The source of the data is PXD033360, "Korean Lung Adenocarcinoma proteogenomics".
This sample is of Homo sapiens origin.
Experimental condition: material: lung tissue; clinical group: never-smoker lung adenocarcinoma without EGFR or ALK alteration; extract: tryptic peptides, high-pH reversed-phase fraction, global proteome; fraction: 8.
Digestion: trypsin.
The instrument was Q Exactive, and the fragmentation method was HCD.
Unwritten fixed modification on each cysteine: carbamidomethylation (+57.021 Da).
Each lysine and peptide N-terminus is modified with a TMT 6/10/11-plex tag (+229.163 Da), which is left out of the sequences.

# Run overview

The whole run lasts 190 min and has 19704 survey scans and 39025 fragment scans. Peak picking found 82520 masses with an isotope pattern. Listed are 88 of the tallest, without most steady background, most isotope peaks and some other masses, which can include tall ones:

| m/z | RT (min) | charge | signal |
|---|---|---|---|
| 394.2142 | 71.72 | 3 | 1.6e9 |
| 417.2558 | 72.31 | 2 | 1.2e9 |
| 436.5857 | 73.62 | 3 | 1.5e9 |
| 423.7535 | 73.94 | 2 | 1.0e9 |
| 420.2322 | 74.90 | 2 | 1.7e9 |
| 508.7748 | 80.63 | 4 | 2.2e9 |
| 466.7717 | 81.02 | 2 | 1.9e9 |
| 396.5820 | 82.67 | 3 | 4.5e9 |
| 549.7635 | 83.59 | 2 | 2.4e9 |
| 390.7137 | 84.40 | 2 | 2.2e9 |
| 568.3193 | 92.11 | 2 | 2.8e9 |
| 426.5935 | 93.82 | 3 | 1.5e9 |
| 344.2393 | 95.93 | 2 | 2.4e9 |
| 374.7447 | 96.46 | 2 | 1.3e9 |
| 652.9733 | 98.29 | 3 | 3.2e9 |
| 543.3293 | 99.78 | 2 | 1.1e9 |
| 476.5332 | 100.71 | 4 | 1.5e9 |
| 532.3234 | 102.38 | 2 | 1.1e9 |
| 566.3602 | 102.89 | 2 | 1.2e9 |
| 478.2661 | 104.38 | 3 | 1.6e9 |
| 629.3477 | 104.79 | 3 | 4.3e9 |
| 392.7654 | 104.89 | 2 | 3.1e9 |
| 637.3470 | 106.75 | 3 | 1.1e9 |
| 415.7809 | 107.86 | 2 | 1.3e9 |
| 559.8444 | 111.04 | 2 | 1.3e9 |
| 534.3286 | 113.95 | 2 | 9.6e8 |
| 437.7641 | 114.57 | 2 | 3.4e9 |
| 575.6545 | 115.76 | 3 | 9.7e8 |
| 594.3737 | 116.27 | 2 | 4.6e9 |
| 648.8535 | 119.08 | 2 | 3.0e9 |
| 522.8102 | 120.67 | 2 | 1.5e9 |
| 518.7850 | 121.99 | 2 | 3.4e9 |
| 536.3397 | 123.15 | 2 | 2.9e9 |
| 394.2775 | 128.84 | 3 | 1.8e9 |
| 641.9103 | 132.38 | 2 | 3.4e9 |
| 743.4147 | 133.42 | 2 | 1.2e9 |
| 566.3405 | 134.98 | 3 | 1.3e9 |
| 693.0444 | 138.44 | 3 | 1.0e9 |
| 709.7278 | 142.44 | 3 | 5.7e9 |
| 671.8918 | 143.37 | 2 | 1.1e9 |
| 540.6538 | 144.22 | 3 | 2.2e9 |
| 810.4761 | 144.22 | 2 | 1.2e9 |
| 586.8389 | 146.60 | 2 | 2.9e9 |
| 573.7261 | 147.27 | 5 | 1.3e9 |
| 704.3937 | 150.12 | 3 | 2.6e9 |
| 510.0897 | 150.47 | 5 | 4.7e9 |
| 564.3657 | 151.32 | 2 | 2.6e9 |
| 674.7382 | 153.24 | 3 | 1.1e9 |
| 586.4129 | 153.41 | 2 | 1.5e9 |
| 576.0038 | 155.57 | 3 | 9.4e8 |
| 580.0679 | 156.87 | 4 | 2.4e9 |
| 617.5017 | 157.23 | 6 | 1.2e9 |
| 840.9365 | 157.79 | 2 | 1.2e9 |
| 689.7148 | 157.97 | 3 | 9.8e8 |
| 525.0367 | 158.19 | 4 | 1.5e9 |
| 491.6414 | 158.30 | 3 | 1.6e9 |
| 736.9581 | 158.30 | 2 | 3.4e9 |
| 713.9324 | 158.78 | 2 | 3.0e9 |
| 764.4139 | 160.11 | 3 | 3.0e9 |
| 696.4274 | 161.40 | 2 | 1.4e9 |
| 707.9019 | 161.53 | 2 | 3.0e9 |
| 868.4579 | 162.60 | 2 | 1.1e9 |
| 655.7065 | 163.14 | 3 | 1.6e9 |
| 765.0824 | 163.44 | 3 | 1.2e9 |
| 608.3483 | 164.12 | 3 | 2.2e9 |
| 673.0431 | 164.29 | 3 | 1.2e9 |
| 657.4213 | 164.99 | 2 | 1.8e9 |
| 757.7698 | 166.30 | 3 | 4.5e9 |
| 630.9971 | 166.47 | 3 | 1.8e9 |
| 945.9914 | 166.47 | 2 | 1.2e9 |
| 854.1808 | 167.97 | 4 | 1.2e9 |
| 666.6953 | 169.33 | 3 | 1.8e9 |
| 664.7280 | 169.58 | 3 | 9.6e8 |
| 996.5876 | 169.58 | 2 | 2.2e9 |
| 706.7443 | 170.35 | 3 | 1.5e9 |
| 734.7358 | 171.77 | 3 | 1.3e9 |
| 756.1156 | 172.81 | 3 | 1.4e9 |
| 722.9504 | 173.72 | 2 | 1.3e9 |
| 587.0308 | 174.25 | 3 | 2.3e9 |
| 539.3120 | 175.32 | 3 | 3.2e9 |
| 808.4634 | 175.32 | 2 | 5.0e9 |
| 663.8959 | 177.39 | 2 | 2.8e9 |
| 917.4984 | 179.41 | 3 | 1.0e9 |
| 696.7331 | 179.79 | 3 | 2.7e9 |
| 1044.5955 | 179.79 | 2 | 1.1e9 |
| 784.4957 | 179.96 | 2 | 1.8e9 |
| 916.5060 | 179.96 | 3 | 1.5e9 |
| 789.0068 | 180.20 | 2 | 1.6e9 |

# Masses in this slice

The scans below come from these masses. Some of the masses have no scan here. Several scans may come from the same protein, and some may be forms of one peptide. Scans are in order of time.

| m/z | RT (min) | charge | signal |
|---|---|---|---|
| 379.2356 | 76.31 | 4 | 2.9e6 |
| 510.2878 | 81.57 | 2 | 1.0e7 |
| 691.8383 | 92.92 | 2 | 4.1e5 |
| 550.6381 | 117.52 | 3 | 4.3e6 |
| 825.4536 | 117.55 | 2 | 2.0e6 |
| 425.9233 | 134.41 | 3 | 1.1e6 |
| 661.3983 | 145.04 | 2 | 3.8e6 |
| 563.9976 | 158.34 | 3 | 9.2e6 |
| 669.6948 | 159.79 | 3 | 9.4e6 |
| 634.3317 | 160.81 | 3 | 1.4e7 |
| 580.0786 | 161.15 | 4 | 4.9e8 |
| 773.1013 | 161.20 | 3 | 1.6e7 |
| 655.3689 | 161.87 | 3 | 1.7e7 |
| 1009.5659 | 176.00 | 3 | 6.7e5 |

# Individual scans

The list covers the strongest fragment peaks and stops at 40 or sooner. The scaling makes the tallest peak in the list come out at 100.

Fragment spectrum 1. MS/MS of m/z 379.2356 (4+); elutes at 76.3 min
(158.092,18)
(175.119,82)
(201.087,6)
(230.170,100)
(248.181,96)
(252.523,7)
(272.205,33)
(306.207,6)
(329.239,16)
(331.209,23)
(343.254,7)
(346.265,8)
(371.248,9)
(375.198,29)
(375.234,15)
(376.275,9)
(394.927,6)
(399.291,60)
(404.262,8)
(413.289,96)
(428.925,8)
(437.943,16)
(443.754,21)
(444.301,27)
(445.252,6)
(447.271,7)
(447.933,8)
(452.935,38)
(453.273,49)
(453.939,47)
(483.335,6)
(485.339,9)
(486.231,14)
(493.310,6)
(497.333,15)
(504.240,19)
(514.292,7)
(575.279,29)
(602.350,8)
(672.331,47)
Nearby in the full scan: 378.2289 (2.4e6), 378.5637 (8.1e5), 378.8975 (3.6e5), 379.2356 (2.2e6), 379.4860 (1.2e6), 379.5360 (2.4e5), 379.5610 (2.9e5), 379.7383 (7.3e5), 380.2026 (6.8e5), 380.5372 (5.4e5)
Top hit: VRKPAEAER
Confidence in the match: very strong
Source protein: Flotillin-1 (FLOT1, O75955)
Assigned peaks: 175.12 = y1 +R | 375.20 = y3 +AE | 504.24 = y4 +E | 575.28 = y5 +A | 672.33 = y6 +P | 329.24 = b1 +V | 485.34 = b2 +R | 404.26 = b7^3 | 447.27 = b8^3 +E | 158.09 = y1-NH3 | 486.23 = y4-H2O | 413.29 = b3-NH3^2 | 497.33 = b5-NH3^2 | 230.17 = whole tag

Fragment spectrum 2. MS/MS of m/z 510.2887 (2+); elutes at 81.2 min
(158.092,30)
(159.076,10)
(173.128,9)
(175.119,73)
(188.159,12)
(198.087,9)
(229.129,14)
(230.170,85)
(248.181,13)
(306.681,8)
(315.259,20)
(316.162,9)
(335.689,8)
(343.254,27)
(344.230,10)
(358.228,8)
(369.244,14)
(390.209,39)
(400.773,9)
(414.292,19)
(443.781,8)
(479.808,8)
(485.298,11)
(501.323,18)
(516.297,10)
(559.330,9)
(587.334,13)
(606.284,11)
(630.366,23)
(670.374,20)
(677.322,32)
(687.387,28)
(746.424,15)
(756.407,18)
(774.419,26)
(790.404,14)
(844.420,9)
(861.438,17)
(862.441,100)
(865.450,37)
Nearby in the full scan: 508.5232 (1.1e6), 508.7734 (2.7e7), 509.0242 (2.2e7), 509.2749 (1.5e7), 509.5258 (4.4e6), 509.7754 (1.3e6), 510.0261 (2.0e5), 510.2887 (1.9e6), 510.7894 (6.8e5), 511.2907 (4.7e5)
Top hit: LASEGSAR
Confidence in the match: very strong
Source protein: Cytochrome P450 4F3 (CYP4F3, Q08477) (or a close relative)
Assigned peaks: 175.12 = y1 +R | 390.21 = y4 +GSA | 606.28 = y6 +SE | 677.32 = y7 +A | 343.25 = b1 +L | 414.29 = b2 +A | 501.32 = b3 +S | 630.37 = b4 +E | 687.39 = b5 +G | 774.42 = b6 +S | 158.09 = y1-NH3 | 229.13 = y2-NH3 | 316.16 = y3-NH3 | 756.41 = b6-H2O | 315.26 = a1 | 746.42 = a6 | 159.08 = internal AS | 230.17 = whole tag

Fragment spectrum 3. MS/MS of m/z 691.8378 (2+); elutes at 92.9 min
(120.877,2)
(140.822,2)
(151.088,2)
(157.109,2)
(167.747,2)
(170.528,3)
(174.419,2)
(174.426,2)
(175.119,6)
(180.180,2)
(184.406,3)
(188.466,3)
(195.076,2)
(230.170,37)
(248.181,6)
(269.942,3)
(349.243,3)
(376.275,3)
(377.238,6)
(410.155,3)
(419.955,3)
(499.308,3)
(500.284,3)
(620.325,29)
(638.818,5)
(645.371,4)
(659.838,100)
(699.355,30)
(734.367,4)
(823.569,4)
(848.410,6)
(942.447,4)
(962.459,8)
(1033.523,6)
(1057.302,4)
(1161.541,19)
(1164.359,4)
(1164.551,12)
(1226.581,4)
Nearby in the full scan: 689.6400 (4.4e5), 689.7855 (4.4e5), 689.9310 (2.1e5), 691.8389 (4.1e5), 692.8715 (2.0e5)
Top hit: FQDGGNNVM(+15.99)R
Confidence in the match: very strong
Source protein: Inositol 1,4,5-trisphosphate-gated calcium channel ITPR2 (ITPR2, Q14571)
Assigned peaks: 175.12 = y1 +R | 377.24 = b1 +F | 620.33 = b3 +QD | 734.37 = b5 +GG | 848.41 = b6 +N | 962.46 = b7 +N | 157.11 = y1-H2O | 699.36 = y7-CH4SO | 349.24 = a1 | 659.84 = precursor-CH4SO^2 | 230.17 = whole tag

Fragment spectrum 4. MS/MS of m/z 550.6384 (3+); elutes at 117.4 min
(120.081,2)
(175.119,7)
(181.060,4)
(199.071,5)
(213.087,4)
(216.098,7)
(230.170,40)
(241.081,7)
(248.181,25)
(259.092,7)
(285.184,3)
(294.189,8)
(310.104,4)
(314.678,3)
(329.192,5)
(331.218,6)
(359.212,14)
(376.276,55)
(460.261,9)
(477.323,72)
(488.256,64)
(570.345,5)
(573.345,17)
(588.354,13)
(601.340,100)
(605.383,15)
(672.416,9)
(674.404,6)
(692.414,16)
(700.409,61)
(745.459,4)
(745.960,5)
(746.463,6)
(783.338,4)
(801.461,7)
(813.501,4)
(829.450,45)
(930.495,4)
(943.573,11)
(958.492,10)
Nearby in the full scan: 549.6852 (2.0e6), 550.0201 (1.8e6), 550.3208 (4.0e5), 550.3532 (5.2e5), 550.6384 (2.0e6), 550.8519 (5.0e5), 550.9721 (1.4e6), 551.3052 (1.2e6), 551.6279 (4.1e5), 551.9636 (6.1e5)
Top hit: EELVEESQTK
Confidence in the match: very strong
Source protein: Pseudouridine-5'-phosphatase (PUDP, Q08623)
Assigned peaks: 376.28 = y1 +K | 477.32 = y2 +T | 605.38 = y3 +Q | 692.41 = y4 +S | 359.21 = b1 +E | 488.26 = b2 +E | 601.34 = b3 +L | 700.41 = b4 +V | 829.45 = b5 +E | 958.49 = b6 +E | 588.35 = y3-NH3 | 294.19 = y3-H2O^2 | 674.40 = y4-H2O | 331.22 = a1 | 460.26 = a2 | 573.35 = a3 | 672.42 = a4 | 801.46 = a5 | 930.50 = a6 | 216.10 = internal SQ | 241.08 = internal EE-H2O | 259.09 = internal EE | 230.17 = whole tag

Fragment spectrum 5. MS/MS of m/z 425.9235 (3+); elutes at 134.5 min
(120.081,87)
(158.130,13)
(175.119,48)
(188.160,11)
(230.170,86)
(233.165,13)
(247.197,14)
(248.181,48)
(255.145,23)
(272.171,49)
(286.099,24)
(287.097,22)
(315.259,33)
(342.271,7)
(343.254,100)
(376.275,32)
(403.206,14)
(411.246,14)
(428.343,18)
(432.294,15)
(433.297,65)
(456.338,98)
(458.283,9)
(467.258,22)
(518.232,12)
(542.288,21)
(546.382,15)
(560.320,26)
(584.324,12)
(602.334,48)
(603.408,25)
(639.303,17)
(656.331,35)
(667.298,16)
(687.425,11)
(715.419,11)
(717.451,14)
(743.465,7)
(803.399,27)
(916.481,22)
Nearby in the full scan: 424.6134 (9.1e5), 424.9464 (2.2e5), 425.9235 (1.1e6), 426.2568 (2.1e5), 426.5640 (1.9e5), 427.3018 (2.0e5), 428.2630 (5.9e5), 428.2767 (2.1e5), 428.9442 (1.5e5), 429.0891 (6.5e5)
Top hit: ILFNMRPR
Confidence in the match: very strong
Source protein: Inositol 1,4,5-trisphosphate-gated calcium channel ITPR2 (ITPR2, Q14571)
Assigned peaks: 175.12 = y1 +R | 272.17 = y2 +P | 467.26 = y7^2 | 343.25 = b1 +I | 456.34 = b2 +L | 603.41 = b3 +F | 717.45 = b4 +N | 255.15 = y2-NH3 | 411.25 = y3-NH3 | 542.29 = y4-NH3 | 656.33 = y5-NH3 | 803.40 = y6-NH3 | 916.48 = y7-NH3 | 315.26 = a1 | 428.34 = a2 | 120.08 = Imm-F | 230.17 = whole tag

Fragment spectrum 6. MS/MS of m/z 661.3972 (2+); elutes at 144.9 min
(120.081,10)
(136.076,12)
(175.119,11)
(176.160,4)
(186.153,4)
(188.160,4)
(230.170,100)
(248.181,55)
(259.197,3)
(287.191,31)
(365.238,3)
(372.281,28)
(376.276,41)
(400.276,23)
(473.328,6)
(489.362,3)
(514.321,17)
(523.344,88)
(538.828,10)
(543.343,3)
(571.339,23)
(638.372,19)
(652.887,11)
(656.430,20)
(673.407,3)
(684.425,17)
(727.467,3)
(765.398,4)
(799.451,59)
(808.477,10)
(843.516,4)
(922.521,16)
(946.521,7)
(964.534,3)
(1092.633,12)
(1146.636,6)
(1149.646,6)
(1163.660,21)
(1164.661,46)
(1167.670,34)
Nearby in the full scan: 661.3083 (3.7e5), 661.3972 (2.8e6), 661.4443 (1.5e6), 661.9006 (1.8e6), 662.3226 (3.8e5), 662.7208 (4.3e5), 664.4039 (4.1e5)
Top hit: GINGIDFK
Confidence in the match: very strong
Source protein: Ceramide transfer protein (CERT1, Q9Y5P4)
Assigned peaks: 376.28 = y1 +K | 523.34 = y2 +F | 638.37 = y3 +D | 808.48 = y5 +GI | 922.52 = y6 +N | 287.19 = b1 +G | 400.28 = b2 +I | 514.32 = b3 +N | 571.34 = b4 +G | 684.43 = b5 +I | 799.45 = b6 +D | 946.52 = b7 +F | 259.20 = a1 | 372.28 = a2 | 543.34 = a4 | 656.43 = a5 | 652.89 = precursor-NH3^2 | 120.08 = Imm-F | 230.17 = whole tag

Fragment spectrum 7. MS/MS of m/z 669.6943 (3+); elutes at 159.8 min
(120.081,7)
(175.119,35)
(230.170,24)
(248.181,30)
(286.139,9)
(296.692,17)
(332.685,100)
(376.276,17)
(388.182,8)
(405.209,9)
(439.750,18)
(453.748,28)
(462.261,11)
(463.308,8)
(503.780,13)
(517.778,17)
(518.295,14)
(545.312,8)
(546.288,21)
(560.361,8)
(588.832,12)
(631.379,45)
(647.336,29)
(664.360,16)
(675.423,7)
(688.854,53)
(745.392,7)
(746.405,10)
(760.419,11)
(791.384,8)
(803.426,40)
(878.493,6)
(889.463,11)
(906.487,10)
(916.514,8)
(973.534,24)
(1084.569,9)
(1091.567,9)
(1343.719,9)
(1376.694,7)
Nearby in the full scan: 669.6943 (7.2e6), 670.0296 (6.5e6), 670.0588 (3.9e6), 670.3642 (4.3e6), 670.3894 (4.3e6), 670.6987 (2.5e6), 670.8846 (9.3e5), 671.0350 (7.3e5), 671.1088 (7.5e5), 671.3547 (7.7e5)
Top hit: RYDLEQGLGDLLTER
Confidence in the match: very strong
Source protein: E3 ubiquitin-protein ligase BRE1A (RNF20, Q5VTR2)
Assigned peaks: 175.12 = y1 +R | 405.21 = y3 +TE | 518.30 = y4 +L | 631.38 = y5 +L | 746.41 = y6 +D | 803.43 = y7 +G | 916.51 = y8 +L | 973.53 = y9 +G | 1343.72 = y12 +LEQ | 664.36 = b3 +RYD | 332.69 = b3^2 | 906.49 = b5 +LE | 453.75 = b5^2 | 517.78 = b6^2 +Q | 1091.57 = b7 +G | 546.29 = b7^2 | 1376.69 = b10 +LGD | 688.85 = b10^2 | 745.39 = b11^2 +L | 388.18 = y3-NH3 | 1084.57 = y10-NH3 | 647.34 = b3-NH3 | 760.42 = b4-NH3 | 889.46 = b5-NH3 | 878.49 = a5 | 286.14 = internal LGD | 230.17 = whole tag

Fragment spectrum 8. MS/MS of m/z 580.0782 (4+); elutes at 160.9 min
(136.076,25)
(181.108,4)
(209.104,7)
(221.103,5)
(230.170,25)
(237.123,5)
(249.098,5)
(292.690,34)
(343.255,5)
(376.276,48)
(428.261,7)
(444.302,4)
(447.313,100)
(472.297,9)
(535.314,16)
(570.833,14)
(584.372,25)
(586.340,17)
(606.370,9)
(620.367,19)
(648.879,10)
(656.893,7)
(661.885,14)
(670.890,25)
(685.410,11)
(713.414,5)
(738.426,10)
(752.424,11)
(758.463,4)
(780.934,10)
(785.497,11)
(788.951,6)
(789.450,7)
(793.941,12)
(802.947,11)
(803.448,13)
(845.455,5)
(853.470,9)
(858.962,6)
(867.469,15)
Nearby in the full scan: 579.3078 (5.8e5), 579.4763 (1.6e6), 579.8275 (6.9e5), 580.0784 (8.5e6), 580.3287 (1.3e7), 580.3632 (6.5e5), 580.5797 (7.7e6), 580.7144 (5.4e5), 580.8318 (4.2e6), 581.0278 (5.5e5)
Top hit: LENVIRDAVTYTEHAK
Confidence in the match: very strong
Source protein: Histone H4 (H4C1, P62805)
Assigned peaks: 376.28 = y1 +K | 447.31 = y2 +A | 584.37 = y3 +H | 292.69 = y3^2 | 713.41 = y4 +E | 343.26 = b1 +L | 472.30 = b2 +E | 586.34 = b3 +N | 685.41 = b4 +V | 535.31 = b7^2 +IRD | 570.83 = b8^2 +A | 620.37 = b9^2 +V | 670.89 = b10^2 +T | 752.42 = b11^2 +Y | 802.95 = b12^2 +T | 867.47 = b13^2 +E | 661.89 = b10-H2O^2 | 793.94 = b12-H2O^2 | 858.96 = b13-NH3^2 | 444.30 = a2 | 181.11 = internal HA-CO | 209.10 = internal HA | 136.08 = Imm-Y | 230.17 = whole tag | 803.45 = b12^2 iso1

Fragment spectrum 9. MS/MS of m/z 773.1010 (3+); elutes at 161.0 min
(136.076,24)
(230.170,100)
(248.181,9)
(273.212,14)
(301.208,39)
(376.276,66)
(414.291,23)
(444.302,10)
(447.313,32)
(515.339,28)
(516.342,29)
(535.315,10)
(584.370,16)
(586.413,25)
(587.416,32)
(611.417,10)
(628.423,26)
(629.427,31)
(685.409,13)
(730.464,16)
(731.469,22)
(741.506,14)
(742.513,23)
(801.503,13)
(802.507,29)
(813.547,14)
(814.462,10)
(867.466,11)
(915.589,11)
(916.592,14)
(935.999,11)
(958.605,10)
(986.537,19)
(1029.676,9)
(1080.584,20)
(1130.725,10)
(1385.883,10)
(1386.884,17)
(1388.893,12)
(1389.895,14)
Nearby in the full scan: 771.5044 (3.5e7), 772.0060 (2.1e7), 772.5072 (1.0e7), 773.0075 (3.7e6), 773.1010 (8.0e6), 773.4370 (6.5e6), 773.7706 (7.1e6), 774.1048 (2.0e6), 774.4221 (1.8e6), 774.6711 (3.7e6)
The same neutral mass as scan 8, in a different charge state and at about the same time. The peaks in common include scan 8's b4, b7^2, b13^2, y1, y2 and y3.
Top hit: LENVIRDAVTYTEHAK
Confidence in the match: strong
Source protein: Histone H4 (H4C1, P62805)
Assigned peaks: 376.28 = y1 +K | 447.31 = y2 +A | 584.37 = y3 +H | 814.46 = y5 +TE | 685.41 = b4 | 535.32 = b7^2 +IRD | 867.47 = b13^2 | 936.00 = b14^2 +H | 444.30 = a2 | 136.08 = Imm-Y | 230.17 = whole tag

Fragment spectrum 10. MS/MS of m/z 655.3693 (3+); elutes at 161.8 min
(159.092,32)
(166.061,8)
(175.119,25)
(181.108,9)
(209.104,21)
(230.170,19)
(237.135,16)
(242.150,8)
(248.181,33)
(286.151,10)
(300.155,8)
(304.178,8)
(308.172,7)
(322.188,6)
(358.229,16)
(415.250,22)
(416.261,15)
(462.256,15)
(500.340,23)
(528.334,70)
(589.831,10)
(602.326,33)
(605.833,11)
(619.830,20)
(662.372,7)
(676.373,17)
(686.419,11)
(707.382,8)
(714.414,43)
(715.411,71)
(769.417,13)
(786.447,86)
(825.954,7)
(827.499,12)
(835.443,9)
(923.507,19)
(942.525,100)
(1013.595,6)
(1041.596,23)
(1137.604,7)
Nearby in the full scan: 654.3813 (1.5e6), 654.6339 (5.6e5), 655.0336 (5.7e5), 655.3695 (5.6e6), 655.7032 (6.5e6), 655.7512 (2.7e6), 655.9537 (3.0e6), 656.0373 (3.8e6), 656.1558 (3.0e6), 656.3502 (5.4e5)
Top hit: QGLWLDVHALGELQR
Confidence in the match: very strong
Source protein: Alanine--tRNA ligase, mitochondrial (AARS2, Q5JTZ9)
Assigned peaks: 175.12 = y1 +R | 416.26 = y3 +LQ | 602.33 = y5 +GE | 715.41 = y6 +L | 786.45 = y7 +A | 923.51 = y8 +H | 462.26 = y8^2 | 1137.60 = y10 +DV | 358.23 = b1 +Q | 415.25 = b2 +G | 528.33 = b3 +L | 714.41 = b4 +W | 827.50 = b5 +L | 942.53 = b6 +D | 1041.60 = b7 +V | 589.83 = b8^2 +H | 286.15 = y2-NH3 | 769.42 = y7-NH3 | 500.34 = a3 | 686.42 = a4 | 1013.60 = a7 | 181.11 = internal HA-CO | 209.10 = internal HA | 237.14 = internal VH | 242.15 = internal LQ | 300.16 = internal LGE | 308.17 = internal VHA | 322.19 = internal HAL | 159.09 = Imm-W | 230.17 = whole tag

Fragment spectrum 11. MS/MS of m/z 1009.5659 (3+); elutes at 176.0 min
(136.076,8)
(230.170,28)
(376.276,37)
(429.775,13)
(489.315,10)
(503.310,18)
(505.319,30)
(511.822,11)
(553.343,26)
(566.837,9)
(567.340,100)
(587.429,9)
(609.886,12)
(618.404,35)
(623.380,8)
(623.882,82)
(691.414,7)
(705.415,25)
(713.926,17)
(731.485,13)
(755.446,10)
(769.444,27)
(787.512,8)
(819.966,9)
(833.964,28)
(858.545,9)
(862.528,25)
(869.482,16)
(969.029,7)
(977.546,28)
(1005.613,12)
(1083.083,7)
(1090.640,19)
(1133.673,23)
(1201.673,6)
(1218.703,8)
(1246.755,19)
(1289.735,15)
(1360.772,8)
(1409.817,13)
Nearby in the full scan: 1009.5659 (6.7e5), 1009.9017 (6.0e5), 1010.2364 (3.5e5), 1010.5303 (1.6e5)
Top hit: KAEAFQLYQEAAQLDMLLEK
Confidence in the match: very strong
Source protein: Flotillin-1 (FLOT1, O75955)
Assigned peaks: 376.28 = y1 +K | 505.32 = y2 +E | 618.40 = y3 +L | 731.49 = y4 +L | 862.53 = y5 +M | 977.55 = y6 +D | 1090.64 = y7 +L | 1218.70 = y8 +Q | 1289.74 = y9 +A | 1360.77 = y10 +A | 587.43 = b1 +K | 787.51 = b3 +AE | 858.55 = b4 +A | 429.78 = b4^2 | 1005.61 = b5 +F | 503.31 = b5^2 | 1133.67 = b6 +Q | 567.34 = b6^2 | 1246.76 = b7 +L | 623.88 = b7^2 | 1409.82 = b8 +Y | 705.42 = b8^2 | 769.44 = b9^2 +Q | 833.96 = b10^2 +E | 869.48 = b11^2 +A | 969.03 = b13^2 +AQ | 1083.08 = b15^2 +LD | 1201.67 = y8-NH3 | 136.08 = Imm-Y | 230.17 = whole tag

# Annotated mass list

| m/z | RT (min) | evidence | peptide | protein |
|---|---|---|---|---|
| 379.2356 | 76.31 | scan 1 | VRKPAEAER | FLOT1 |
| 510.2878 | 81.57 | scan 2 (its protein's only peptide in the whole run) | LASEGSAR | CYP4F3 (or a close relative) (rests on one peptide) |
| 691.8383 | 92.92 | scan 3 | FQDGGNNVM(+15.99)R | ITPR2 |
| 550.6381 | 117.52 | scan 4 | EELVEESQTK | PUDP |
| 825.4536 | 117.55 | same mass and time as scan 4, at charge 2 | EELVEESQTK | PUDP |
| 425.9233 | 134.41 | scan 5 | ILFNMRPR | ITPR2 |
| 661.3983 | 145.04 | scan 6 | GINGIDFK | CERT1 |
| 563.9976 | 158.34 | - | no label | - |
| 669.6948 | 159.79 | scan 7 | RYDLEQGLGDLLTER | RNF20 |
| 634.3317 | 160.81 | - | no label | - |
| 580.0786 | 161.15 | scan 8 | LENVIRDAVTYTEHAK | H4C1 |
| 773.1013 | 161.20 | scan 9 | LENVIRDAVTYTEHAK | H4C1 |
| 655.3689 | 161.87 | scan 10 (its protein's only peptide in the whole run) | QGLWLDVHALGELQR | AARS2 (rests on one peptide) |
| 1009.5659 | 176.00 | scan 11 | KAEAFQLYQEAAQLDMLLEK | FLOT1 |

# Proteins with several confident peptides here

- Scans 1 and 11: 2 peptides of Flotillin-1 (FLOT1, O75955). These scans cover residues 283-291 and 341-360 of its 427 residues.
- Scans 3 and 5: 2 peptides of Inositol 1,4,5-trisphosphate-gated calcium channel ITPR2 (ITPR2, Q14571). These scans cover residues 910-919 and 2064-2071 of its 2701 residues.